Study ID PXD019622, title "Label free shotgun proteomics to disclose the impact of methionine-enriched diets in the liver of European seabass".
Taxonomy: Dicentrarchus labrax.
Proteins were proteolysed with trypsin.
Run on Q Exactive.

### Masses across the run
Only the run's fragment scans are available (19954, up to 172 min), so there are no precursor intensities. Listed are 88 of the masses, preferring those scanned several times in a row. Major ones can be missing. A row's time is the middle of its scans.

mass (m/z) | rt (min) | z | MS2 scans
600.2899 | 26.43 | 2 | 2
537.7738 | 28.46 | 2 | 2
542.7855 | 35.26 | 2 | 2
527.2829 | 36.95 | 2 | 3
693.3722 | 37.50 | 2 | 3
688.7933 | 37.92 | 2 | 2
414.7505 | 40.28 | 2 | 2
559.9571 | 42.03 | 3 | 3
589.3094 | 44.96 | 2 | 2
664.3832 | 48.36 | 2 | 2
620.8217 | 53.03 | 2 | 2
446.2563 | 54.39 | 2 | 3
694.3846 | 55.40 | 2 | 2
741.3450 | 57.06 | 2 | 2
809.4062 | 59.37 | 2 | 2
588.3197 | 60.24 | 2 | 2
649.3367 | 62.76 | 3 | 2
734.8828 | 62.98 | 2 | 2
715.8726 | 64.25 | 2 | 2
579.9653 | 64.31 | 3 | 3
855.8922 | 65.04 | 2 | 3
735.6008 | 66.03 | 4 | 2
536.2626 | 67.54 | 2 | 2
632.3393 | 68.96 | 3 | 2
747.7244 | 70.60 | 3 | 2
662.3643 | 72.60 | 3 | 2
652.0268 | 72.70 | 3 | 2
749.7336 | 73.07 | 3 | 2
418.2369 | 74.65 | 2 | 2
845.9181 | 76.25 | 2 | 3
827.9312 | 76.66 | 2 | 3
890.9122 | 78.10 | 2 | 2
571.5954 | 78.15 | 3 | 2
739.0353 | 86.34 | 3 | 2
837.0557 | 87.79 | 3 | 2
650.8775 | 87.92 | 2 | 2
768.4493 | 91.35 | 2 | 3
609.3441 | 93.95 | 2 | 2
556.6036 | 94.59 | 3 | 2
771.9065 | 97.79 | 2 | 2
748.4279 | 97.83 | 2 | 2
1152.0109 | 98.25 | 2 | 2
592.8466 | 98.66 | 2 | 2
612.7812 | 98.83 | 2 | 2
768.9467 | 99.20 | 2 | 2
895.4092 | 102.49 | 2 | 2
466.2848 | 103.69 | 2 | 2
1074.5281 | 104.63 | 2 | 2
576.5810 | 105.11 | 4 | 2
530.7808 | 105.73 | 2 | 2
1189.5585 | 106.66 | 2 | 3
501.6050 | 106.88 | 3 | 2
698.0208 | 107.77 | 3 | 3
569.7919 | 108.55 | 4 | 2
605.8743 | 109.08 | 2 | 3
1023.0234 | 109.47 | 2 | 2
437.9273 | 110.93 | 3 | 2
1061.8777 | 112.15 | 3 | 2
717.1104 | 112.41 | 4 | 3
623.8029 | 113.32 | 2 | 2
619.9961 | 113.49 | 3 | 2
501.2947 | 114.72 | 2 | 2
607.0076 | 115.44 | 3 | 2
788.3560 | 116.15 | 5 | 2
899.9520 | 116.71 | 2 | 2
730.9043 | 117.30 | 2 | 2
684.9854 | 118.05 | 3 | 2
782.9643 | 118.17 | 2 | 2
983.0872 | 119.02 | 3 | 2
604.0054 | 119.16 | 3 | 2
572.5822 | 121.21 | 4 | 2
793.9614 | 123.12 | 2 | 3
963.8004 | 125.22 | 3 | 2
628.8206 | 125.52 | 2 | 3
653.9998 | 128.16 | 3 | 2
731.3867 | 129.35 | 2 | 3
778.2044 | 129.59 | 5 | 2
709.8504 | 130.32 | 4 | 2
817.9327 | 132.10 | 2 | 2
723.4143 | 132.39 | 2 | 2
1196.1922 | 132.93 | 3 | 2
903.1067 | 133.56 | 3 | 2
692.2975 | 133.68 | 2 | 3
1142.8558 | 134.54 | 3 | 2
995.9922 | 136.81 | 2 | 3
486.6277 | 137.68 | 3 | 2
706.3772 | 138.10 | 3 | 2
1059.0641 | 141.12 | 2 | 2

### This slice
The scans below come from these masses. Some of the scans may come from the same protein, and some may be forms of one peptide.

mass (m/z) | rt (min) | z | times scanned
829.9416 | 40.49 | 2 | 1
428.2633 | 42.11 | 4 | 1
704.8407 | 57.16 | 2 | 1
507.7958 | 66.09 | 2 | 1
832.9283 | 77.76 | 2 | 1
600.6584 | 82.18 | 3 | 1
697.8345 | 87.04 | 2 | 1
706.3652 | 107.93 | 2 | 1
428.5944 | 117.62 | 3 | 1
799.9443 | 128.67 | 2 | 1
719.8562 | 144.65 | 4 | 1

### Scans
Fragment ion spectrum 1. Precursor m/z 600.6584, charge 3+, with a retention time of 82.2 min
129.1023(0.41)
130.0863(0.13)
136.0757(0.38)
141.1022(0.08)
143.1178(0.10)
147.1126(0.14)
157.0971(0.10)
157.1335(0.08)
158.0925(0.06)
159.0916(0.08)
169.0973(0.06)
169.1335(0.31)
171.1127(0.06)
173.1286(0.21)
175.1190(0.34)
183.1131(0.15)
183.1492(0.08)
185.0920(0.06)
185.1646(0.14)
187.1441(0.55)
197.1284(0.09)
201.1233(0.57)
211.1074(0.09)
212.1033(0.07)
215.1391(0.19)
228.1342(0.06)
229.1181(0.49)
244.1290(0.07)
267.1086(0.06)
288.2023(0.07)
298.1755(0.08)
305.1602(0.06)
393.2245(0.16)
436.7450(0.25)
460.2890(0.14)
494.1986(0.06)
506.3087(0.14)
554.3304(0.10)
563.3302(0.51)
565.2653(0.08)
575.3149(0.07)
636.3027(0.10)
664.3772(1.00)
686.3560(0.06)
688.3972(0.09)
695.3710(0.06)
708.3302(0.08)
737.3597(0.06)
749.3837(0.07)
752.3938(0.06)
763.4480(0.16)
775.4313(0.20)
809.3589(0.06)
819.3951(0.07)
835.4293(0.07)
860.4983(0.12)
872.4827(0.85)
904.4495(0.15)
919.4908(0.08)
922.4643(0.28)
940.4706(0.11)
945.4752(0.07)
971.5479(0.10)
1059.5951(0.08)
Peak identities:
175.1190 y1 +R
393.2245 y3 +AF
506.3087 y4 +L
563.3302 y5 +G
664.3772 y6 +T
763.4480 y7 +V
860.4983 y8 +P
686.3560 y13^2
215.1391 b2 +TL
695.3710 b6
752.3938 b7 +G
940.4706 b9 +TS
158.0925 y1-NH3
305.1602 y2-NH3
197.1284 b2-H2O
298.1755 b3-H2O
835.4293 b8-H2O
922.4643 b9-H2O
187.1441 a2
Hits:
1) TLTLHEGTSPVTGLAFR: 0.99
Likely also present: EVVPSLDTALR, charge 2, m/z 600.34; its peaks: b2 229.1181, y2 288.2023, y4 460.2890, y5 575.3149, y6 688.3972, y7 775.4313, y8 872.4827, y9 971.5479

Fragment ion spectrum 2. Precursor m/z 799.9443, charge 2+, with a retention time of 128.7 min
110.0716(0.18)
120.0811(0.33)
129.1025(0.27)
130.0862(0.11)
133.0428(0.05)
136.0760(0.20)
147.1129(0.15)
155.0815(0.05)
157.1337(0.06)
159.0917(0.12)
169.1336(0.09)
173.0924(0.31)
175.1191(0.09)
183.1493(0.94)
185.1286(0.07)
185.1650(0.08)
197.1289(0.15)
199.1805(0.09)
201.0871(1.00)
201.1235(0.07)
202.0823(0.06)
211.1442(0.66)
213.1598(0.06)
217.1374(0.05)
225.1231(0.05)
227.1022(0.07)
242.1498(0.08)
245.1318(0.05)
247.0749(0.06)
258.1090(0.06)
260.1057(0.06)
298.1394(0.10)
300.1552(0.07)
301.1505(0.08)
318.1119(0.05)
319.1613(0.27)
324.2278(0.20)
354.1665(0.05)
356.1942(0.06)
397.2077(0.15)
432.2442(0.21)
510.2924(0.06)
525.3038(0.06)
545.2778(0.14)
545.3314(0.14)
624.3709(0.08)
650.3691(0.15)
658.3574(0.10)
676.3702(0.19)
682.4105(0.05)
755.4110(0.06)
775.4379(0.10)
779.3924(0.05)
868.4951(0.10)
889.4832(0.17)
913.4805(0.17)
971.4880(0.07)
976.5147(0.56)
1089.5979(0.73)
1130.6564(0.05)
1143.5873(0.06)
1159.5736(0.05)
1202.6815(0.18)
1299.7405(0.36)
Peak identities:
147.1129 y1 +K
319.1613 y3 +GD
432.2442 y4 +I
545.3314 y5 +L
676.3702 y6 +M
775.4379 y7 +V
889.4832 y8 +N
976.5147 y9 +S
1089.5979 y10 +I
1202.6815 y11 +I
1299.7405 y12 +P
650.3691 y12^2
201.0871 b2 +AE
300.1552 b3 +V
397.2077 b4 +P
510.2924 b5 +I
129.1025 y1-H2O
130.0862 y1-NH3
301.1505 y3-H2O
658.3574 y6-H2O
173.0924 a2
169.1336 internal-VP-CO
183.1493 internal-PI-CO
197.1289 internal-VP
201.1235 internal-IS
202.0823 internal-SN
211.1442 internal-PI
217.1374 internal-ML-CO
245.1318 internal-ML
324.2278 internal-PII
525.3038 internal-PIISN
624.3709 internal-PIISNV
Hits:
1) AEVPIISNVMLIGDK: 0.99

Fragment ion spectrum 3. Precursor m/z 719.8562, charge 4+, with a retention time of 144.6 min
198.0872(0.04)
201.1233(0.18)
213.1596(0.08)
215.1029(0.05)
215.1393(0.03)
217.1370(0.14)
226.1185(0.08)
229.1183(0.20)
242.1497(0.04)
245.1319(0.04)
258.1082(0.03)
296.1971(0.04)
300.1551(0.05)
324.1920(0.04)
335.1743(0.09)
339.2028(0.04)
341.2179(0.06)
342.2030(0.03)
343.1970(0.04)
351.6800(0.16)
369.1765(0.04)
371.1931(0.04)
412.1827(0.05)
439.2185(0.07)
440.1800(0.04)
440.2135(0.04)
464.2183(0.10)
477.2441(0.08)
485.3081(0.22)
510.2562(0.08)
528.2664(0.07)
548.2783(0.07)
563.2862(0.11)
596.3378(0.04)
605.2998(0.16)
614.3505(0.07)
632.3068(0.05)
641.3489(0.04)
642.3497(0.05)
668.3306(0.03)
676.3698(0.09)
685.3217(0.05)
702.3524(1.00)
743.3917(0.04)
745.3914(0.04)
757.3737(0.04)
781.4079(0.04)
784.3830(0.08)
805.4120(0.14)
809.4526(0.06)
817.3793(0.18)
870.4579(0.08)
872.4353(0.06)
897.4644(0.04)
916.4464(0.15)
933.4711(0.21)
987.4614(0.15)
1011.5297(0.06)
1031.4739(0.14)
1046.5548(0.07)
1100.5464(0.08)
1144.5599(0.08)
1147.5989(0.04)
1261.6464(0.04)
Peak identities:
477.2441 y4
548.2783 y5 +A
605.2998 y6 +G
702.3524 y7 +P
351.6800 y7^2
817.3793 y8 +D
916.4464 y9 +V
1031.4739 y10 +D
1144.5599 y11 +L
229.1183 b2 +EV
342.2030 b3 +I
528.2664 b5 +DA
641.3489 b6 +I
870.4579 b9 +SAA
685.3217 y7-NH3
324.1920 b3-H2O
439.2185 b4-H2O
510.2562 b5-H2O
781.4079 b8-H2O
201.1233 a2
213.1596 internal-VI
215.1029 internal-DV
226.1185 internal-PGA
300.1551 internal-IDA
343.1970 internal-AISA
369.1765 internal-VDPG
Hits:
1) EVIDAISAAISGTSGC[Carbamidomethyl]SLLDVDPGASTNR: 0.90

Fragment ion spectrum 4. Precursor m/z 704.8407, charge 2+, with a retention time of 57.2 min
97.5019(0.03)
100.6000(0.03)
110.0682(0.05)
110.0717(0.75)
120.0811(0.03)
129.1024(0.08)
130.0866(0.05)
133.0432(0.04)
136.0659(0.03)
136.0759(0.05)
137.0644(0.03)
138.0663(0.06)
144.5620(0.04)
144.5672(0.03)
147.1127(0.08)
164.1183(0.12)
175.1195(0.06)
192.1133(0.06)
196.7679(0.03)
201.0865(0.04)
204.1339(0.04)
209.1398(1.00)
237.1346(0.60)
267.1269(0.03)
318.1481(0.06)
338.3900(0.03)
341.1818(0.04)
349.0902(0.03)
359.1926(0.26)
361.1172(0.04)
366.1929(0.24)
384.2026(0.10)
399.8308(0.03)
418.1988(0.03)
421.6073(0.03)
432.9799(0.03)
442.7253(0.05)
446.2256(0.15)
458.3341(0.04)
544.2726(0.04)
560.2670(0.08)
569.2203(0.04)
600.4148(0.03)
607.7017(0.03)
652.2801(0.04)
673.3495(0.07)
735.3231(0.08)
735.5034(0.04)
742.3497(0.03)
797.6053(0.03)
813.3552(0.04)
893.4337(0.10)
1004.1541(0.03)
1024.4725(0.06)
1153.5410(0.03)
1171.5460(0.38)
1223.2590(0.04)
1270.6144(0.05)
Peak identities:
147.1127 y1 +K
359.1926 y3 +PD
446.2256 y4 +S
560.2670 y5 +N
673.3495 y6 +L
893.4337 y8 +GY
1024.4725 y9 +M
1171.5460 y10 +F
1270.6144 y11 +V
237.1346 b2 +HV
384.2026 b3 +F
735.3231 b6 +MGY
129.1024 y1-H2O
130.0866 y1-NH3
341.1818 y3-H2O
1153.5410 y10-H2O
366.1929 b3-H2O
209.1398 a2
110.0717 imm(H)
120.0811 imm(F)
136.0759 imm(Y)
Hits:
1) HVFMGYLNSPDK picked at isotope +1: 0.99

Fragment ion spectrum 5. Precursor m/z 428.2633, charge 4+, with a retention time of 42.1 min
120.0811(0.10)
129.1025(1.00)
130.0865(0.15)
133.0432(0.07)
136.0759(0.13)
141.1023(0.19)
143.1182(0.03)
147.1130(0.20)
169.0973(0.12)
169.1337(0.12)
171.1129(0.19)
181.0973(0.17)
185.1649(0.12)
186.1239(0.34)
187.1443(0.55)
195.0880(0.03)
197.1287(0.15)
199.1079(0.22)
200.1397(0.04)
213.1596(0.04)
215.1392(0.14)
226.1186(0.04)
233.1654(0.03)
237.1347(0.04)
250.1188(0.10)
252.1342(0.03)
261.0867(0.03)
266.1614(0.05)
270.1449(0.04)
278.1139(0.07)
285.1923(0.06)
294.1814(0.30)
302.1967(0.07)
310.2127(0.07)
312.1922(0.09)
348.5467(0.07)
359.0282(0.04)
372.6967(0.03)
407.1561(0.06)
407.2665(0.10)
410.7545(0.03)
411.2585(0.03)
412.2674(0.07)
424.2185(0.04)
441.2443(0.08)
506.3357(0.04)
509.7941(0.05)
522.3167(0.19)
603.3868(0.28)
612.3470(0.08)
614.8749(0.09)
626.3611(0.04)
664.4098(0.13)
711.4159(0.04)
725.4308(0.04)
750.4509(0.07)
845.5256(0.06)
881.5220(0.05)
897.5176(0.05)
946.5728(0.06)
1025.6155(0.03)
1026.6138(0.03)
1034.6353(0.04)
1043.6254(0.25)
Peak identities:
147.1130 y1 +K
294.1814 y2 +F
407.2665 y3 +L
506.3357 y4 +V
603.3868 y5 +P
302.1967 y5^2
845.5256 y7 +NK
946.5728 y8 +T
1043.6254 y9 +P
522.3167 y9^2
348.5467 y9^3
614.8749 y11^2 +GK
664.4098 y12^2 +V
169.0973 b2 +AP
270.1449 b3 +T
129.1025 y1-H2O
130.0865 y1-NH3
1025.6155 y9-H2O
252.1342 b3-H2O
141.1023 a2
285.1923 internal-VGK
310.2127 internal-PVL
312.1922 internal-PTI
411.2585 internal-PTIV
441.2443 internal-KPTN
120.0811 imm(F)
1026.6138 y9-H2O isotope
Hits:
1) APTIVGKPTNKPVLFK: 0.99

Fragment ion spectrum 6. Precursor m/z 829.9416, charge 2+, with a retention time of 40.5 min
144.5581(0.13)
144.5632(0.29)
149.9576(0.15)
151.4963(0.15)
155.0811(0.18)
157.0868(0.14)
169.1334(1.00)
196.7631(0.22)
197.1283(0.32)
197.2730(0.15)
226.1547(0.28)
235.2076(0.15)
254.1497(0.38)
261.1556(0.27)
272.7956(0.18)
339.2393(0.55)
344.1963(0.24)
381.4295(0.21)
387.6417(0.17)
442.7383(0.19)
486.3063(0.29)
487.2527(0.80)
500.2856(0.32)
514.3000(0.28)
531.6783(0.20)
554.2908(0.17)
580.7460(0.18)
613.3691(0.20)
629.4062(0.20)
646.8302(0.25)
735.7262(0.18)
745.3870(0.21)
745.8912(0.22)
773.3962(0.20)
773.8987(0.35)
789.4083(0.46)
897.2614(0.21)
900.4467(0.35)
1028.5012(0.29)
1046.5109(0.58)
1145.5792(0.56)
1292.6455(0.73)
Peak identities:
261.1556 y2 +NK
487.2527 y4 +PE
789.4083 y7 +SSK
1046.5109 y9 +EQ
1145.5792 y10 +V
1292.6455 y11 +F
646.8302 y11^2
773.3962 y14^2 +GPV
514.3000 b5
613.3691 b6 +V
900.4467 y8-NH3
1028.5012 y9-H2O
486.3063 a5
254.1497 internal-GPV
344.1963 internal-PVF
773.8987 y14^2 isotope
Hits:
1) IGPVFVEQSSKPENK: 0.99

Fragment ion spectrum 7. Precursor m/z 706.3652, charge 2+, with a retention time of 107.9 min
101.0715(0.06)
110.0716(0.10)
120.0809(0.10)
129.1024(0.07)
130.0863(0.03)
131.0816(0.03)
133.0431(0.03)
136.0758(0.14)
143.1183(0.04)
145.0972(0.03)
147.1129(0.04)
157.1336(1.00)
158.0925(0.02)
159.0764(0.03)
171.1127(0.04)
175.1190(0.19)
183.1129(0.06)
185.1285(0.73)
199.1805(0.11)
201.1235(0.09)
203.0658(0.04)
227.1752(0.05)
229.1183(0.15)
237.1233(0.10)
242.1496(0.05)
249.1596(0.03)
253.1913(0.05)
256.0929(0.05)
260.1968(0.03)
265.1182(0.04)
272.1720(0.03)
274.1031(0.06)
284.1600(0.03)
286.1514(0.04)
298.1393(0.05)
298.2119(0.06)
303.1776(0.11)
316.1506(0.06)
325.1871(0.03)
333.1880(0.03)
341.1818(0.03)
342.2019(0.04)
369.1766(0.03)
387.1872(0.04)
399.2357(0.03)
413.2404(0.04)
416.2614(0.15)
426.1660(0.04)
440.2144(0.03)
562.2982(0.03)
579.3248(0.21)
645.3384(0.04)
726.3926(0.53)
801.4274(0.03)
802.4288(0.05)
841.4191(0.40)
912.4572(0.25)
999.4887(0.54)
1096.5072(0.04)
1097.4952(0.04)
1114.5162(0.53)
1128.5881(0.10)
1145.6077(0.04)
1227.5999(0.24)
Peak identities:
175.1190 y1 +R
303.1776 y2 +Q
416.2614 y3 +I
579.3248 y4 +Y
726.3926 y5 +F
841.4191 y6 +D
912.4572 y7 +A
999.4887 y8 +S
1114.5162 y9 +D
1227.5999 y10 +L
185.1285 b2 +AL
298.2119 b3 +L
413.2404 b4 +D
158.0925 y1-NH3
286.1514 y2-NH3
399.2357 y3-NH3
562.2982 y4-NH3
1096.5072 y9-H2O
1097.4952 y9-NH3
157.1336 a2
131.0816 internal-SA-CO
159.0764 internal-SA
199.1805 internal-LL-CO
201.1235 internal-LD-CO
203.0658 internal-DS
227.1752 internal-LL
229.1183 internal-LD
242.1496 internal-IQ
256.0929 internal-DSA-H2O
274.1031 internal-DSA
298.1393 internal-LDS-H2O
316.1506 internal-LDS
342.2019 internal-LLD
387.1872 internal-LDSA
426.1660 internal-DFY
101.0715 imm(Q)
120.0809 imm(F)
136.0758 imm(Y)
Hits:
1) ALLDSADFYIQR: 0.99

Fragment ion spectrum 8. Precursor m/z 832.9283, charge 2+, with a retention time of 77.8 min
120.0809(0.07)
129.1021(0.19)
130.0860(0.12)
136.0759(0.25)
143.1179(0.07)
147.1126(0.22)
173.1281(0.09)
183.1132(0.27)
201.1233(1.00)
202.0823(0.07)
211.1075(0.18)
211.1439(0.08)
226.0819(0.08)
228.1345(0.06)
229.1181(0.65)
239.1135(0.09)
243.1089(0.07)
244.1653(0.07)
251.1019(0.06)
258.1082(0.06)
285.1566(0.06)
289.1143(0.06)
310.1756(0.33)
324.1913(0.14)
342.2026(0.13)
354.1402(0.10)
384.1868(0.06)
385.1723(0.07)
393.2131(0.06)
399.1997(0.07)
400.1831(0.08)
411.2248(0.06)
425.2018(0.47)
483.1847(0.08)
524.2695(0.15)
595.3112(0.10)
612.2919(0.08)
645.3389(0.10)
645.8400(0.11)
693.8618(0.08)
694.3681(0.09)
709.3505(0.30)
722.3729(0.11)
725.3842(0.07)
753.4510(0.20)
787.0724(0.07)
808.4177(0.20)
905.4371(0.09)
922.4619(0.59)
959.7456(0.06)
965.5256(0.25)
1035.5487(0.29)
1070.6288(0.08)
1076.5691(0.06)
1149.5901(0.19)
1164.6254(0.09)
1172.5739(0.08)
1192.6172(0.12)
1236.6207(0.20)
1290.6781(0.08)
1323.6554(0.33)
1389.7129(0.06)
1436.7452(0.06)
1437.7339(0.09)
Peak identities:
147.1126 y1 +K
310.1756 y2 +Y
425.2018 y3 +D
524.2695 y4 +V
595.3112 y5 +A
709.3505 y6 +N
808.4177 y7 +V
922.4619 y8 +N
1035.5487 y9 +I
1149.5901 y10 +N
1236.6207 y11 +S
1323.6554 y12 +S
1436.7452 y13 +L
229.1181 b2 +EV
342.2026 b3 +L
129.1021 y1-H2O
130.0860 y1-NH3
905.4371 y8-NH3
211.1075 b2-H2O
324.1913 b3-H2O
411.2248 b4-H2O
612.2919 b6-H2O
725.3842 b7-H2O
201.1233 a2
202.0823 internal-SN
228.1345 internal-NI
285.1566 internal-VNA
289.1143 internal-SSN
399.1997 internal-NVNA
400.1831 internal-NAVD
136.0759 imm(Y)
Hits:
1) EVLSSNINVNAVDYK: 0.99

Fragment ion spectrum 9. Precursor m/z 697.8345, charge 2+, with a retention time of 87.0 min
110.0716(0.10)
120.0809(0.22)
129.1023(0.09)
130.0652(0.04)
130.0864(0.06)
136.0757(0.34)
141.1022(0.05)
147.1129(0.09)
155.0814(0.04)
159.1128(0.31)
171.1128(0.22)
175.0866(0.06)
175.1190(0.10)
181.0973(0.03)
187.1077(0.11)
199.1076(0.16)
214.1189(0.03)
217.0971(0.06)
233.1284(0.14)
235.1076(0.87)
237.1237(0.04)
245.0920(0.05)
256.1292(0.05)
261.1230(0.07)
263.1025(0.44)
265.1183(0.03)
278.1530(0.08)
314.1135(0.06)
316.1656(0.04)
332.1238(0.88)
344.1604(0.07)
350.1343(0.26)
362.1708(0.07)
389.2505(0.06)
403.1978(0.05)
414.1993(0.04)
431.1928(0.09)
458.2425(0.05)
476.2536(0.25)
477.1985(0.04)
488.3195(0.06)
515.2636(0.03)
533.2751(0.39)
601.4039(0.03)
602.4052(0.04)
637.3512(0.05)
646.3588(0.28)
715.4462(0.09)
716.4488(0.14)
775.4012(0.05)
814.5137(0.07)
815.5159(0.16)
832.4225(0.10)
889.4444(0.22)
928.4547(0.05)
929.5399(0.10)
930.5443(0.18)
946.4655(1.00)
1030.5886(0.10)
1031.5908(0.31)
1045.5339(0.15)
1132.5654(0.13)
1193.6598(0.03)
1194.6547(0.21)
Peak identities:
147.1129 y1 +K
278.1530 y2 +M
476.2536 y4 +PT
533.2751 y5 +G
646.3588 y6 +L
775.4012 y7 +E
832.4225 y8 +G
889.4444 y9 +G
946.4655 y10 +G
1045.5339 y11 +V
1132.5654 y12 +S
263.1025 b2 +DF
350.1343 b3 +S
129.1023 y1-H2O
130.0864 y1-NH3
261.1230 y2-NH3
362.1708 y3-NH3
458.2425 y4-H2O
515.2636 y5-H2O
928.4547 y10-H2O
245.0920 b2-H2O
332.1238 b3-H2O
431.1928 b4-H2O
235.1076 a2
155.0814 internal-GP
159.1128 internal-SV-CO
171.1128 internal-LG
187.1077 internal-SV
214.1189 internal-VGG
256.1292 internal-GPT
120.0809 imm(F)
Hits:
1) DFSVGGGELGPTMK: 0.99
Likely also present: TPYTDVNLVTIR, charge 2, m/z 696.38; its peaks: y1 175.1190, b2 199.1076, y3 389.2505, y4 488.3195, y5 601.4039, y6 715.4462, y7 814.5137, y8 929.5399, y9 1030.5886, y10 1193.6598

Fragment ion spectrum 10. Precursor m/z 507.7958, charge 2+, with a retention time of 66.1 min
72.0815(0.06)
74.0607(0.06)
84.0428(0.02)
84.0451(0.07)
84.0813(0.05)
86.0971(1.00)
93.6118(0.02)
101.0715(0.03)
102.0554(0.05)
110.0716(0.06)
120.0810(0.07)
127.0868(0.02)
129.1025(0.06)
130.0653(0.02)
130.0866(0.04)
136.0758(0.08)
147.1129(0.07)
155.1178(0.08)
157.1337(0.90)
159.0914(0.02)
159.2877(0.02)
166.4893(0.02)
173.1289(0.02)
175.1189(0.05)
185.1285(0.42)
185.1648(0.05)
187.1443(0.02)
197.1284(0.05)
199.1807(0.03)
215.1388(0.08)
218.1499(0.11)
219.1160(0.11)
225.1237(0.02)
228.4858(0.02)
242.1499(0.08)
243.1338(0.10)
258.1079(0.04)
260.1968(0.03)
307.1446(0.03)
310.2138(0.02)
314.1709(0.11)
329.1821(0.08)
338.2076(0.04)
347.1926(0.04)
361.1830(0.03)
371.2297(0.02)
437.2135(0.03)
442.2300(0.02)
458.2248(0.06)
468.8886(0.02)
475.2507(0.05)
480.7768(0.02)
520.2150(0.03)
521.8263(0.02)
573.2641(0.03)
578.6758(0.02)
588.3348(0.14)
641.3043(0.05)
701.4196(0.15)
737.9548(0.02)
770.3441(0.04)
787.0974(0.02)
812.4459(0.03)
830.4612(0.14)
Peak identities:
147.1129 y1 +K
218.1499 y2 +A
347.1926 y3 +E
475.2507 y4 +Q
588.3348 y5 +L
701.4196 y6 +L
830.4612 y7 +E
185.1285 b2 +AL
314.1709 b3 +E
129.1025 y1-H2O
130.0866 y1-NH3
329.1821 y3-H2O
458.2248 y4-NH3
812.4459 y7-H2O
157.1337 a2
215.1388 internal-LE-CO
225.1237 internal-LE-H2O
242.1499 internal-LQ
243.1338 internal-LE
258.1079 internal-QE
442.2300 internal-LQEA
84.0451 imm(E-H2O)
84.0813 imm(K-NH3)
86.0971 imm(L/I)
101.0715 imm(Q)
102.0554 imm(E)
Hits:
1) ALELLQEAK: 0.99

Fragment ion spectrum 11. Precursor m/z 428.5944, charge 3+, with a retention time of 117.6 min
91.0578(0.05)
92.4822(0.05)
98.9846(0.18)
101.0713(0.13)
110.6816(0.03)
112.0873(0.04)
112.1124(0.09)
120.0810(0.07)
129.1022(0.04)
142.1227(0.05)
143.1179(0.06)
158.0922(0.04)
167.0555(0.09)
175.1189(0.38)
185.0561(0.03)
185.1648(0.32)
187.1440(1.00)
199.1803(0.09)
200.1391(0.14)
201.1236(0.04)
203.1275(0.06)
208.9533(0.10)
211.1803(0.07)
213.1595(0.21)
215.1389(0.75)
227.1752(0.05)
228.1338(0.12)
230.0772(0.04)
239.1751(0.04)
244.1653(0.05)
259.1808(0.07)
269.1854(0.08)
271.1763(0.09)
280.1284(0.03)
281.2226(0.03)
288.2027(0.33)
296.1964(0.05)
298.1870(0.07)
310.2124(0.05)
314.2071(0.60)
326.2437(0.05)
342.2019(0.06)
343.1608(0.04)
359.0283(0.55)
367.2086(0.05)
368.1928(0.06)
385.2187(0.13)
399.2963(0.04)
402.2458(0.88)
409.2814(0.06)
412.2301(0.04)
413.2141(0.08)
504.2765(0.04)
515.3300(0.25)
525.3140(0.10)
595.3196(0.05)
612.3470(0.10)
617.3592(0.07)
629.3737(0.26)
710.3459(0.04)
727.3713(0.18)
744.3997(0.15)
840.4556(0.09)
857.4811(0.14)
Peak identities:
175.1189 y1 +R
288.2027 y2 +I
402.2458 y3 +N
515.3300 y4 +L
629.3737 y5 +N
744.3997 y6 +D
857.4811 y7 +L
215.1389 b2 +TL
314.2071 b3 +V
158.0922 y1-NH3
271.1763 y2-NH3
385.2187 y3-NH3
612.3470 y5-NH3
727.3713 y6-NH3
840.4556 y7-NH3
296.1964 b3-H2O
409.2814 b4-H2O
187.1440 a2
185.1648 internal-LV-CO
199.1803 internal-LL-CO
200.1391 internal-NL-CO
213.1595 internal-LV
227.1752 internal-LL
228.1338 internal-NL
230.0772 internal-DN
326.2437 internal-LVL
342.2019 internal-LLD
343.1608 internal-LDN
112.0873 imm(R-NH3)
Hits:
1) TLVLLDNLNIR: 0.99

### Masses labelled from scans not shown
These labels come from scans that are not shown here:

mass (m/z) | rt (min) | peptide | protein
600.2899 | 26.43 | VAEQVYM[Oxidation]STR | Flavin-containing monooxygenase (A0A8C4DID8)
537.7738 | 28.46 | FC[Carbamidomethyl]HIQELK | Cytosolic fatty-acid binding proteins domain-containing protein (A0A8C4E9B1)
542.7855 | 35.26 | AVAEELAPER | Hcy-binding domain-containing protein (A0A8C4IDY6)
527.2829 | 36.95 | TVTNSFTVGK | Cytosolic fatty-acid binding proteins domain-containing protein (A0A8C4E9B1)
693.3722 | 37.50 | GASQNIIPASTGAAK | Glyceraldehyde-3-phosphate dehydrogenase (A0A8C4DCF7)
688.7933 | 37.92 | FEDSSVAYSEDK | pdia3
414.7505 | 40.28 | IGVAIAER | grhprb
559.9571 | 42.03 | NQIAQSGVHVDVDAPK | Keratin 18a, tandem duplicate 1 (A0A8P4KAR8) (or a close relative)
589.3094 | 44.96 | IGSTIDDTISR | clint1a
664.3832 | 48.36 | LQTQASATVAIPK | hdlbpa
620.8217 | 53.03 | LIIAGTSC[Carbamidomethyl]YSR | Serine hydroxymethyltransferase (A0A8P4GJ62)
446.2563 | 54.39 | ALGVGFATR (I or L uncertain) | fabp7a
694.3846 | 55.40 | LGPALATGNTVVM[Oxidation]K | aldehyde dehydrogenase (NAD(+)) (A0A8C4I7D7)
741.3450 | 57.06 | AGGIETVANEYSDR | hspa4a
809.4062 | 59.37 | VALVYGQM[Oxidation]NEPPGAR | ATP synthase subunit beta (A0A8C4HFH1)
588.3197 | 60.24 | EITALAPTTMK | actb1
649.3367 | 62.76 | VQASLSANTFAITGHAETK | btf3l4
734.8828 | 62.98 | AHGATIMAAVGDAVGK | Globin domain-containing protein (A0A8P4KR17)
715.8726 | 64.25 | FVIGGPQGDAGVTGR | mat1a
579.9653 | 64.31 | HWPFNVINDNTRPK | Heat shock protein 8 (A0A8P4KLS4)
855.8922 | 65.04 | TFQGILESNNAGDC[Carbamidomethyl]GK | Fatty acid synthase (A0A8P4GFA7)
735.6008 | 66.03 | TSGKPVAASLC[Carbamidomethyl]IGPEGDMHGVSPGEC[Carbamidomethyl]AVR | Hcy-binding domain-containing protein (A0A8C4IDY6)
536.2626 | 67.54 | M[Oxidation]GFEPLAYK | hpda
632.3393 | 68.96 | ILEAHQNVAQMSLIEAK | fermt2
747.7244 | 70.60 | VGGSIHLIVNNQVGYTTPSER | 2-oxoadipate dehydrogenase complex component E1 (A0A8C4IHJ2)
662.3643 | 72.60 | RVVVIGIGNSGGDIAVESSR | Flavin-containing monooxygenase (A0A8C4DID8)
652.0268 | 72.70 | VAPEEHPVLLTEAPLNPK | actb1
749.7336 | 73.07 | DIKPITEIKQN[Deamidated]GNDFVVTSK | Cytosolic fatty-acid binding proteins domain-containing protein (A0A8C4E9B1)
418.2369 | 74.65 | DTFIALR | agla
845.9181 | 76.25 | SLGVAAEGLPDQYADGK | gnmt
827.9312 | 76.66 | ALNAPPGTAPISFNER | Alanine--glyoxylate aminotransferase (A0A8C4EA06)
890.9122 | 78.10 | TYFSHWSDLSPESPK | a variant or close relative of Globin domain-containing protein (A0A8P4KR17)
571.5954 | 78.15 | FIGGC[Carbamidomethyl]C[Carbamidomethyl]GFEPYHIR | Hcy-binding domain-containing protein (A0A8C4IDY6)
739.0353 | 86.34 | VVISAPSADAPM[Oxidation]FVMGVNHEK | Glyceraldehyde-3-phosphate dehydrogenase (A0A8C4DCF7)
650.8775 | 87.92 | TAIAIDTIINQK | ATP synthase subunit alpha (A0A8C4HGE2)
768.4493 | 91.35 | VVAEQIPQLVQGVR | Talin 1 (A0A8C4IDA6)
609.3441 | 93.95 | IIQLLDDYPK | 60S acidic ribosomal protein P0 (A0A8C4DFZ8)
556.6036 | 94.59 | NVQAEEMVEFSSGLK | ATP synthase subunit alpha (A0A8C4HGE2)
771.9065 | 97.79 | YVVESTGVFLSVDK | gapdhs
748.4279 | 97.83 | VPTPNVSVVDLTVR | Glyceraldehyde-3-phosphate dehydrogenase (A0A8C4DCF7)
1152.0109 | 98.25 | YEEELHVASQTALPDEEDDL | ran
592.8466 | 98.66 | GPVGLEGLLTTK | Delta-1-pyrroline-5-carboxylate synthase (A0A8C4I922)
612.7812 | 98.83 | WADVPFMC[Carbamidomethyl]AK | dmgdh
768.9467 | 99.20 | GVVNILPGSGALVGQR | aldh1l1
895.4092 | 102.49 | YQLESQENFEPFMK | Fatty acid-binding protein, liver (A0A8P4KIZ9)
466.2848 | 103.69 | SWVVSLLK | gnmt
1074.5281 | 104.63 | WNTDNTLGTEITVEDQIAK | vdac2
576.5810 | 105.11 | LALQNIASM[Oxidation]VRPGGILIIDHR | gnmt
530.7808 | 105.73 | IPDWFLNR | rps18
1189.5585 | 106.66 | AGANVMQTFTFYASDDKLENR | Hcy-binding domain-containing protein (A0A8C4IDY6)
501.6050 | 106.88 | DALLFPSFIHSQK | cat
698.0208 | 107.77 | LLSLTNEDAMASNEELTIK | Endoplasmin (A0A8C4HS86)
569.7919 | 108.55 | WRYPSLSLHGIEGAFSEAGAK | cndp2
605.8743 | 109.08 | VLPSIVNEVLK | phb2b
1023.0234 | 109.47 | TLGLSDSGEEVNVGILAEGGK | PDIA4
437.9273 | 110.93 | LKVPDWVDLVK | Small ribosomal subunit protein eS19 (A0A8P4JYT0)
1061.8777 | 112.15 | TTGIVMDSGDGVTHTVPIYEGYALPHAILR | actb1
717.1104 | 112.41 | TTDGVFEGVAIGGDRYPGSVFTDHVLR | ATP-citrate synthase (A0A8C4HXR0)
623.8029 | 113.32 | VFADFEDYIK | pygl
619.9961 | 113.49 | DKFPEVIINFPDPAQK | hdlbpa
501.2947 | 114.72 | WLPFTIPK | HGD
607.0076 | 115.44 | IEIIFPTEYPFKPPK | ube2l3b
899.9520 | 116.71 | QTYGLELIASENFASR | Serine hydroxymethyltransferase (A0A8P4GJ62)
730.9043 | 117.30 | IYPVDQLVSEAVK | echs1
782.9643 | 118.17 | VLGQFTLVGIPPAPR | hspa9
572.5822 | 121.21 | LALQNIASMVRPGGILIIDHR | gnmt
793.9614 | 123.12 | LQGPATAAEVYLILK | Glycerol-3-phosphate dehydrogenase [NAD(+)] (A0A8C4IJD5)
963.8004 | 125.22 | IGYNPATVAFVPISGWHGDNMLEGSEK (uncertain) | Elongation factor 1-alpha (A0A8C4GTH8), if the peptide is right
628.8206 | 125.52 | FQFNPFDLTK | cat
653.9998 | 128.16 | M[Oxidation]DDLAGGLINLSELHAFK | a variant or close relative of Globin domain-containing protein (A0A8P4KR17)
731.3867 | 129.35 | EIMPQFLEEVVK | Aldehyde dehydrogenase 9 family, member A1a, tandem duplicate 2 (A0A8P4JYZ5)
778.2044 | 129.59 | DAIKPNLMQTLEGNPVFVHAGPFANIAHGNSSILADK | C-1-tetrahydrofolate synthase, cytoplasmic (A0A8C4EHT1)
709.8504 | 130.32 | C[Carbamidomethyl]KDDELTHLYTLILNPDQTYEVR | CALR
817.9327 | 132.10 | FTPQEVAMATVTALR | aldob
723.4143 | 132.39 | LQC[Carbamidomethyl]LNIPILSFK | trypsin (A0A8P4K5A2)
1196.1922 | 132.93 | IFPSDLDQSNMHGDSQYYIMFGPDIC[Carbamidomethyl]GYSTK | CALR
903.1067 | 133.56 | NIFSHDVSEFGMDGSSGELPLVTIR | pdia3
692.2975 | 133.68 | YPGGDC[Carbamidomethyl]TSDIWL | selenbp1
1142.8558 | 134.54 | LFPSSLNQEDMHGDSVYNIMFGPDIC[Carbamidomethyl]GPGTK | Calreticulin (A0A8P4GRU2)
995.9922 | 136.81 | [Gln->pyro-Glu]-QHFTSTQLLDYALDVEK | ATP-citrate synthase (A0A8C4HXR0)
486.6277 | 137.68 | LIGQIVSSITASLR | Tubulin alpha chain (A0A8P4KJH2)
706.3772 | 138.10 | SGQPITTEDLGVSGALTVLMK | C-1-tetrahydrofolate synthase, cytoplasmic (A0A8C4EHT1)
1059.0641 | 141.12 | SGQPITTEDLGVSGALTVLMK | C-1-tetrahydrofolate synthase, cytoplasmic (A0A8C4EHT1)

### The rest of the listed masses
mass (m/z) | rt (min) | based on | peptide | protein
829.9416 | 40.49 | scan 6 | IGPVFVEQSSKPENK | Thioredoxin (A0A8C4ED52)
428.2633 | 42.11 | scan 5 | APTIVGKPTNKPVLFK | Dolichyl-diphosphooligosaccharide--protein glycosyltransferase 48 kDa subunit (A0A8C4GMC9)
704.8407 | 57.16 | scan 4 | HVFMGYLNSPDK picked at isotope +1 | long-chain-fatty-acid--CoA ligase (A0A8C4IAZ8)
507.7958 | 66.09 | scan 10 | ALELLQEAK | ftcd
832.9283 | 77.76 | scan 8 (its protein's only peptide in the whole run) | EVLSSNINVNAVDYK | ankrd22 (rests on one peptide)
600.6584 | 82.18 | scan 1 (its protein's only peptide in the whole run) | TLTLHEGTSPVTGLAFR | Vacuolar protein sorting-associated protein 11 homolog (A0A8C4DH07) (rests on one peptide)
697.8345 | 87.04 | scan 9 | DFSVGGGELGPTMK | long-chain-fatty-acid--CoA ligase (A0A8C4IAZ8)
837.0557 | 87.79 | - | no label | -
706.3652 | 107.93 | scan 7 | ALLDSADFYIQR | ftcd
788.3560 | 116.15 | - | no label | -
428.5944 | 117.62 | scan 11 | TLVLLDNLNIR | Dolichyl-diphosphooligosaccharide--protein glycosyltransferase 48 kDa subunit (A0A8C4GMC9)
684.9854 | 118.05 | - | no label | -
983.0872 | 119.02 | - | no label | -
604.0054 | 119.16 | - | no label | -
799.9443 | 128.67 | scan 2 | AEVPIISNVMLIGDK | long-chain-fatty-acid--CoA ligase (A0A8C4IAZ8)
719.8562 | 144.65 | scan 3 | EVIDAISAAISGTSGC[Carbamidomethyl]SLLDVDPGASTNR | ftcd

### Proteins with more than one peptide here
- Scans 2, 4 and 9: 3 peptides of long-chain-fatty-acid--CoA ligase (A0A8C4IAZ8). These scans cover residues 508-519, 573-587 and 671-684 of its 707 residues.
- Scans 3, 7 and 10: 3 peptides of Formimidoyltransferase-cyclodeaminase (ftcd, A0A8C4H032). These scans cover residues 24-52, 283-294 and 523-531 of its 545 residues.
- Scans 5 and 11: 2 peptides of Dolichyl-diphosphooligosaccharide--protein glycosyltransferase 48 kDa subunit (A0A8C4GMC9). These scans cover residues 54-64 and 190-205 of its 463 residues.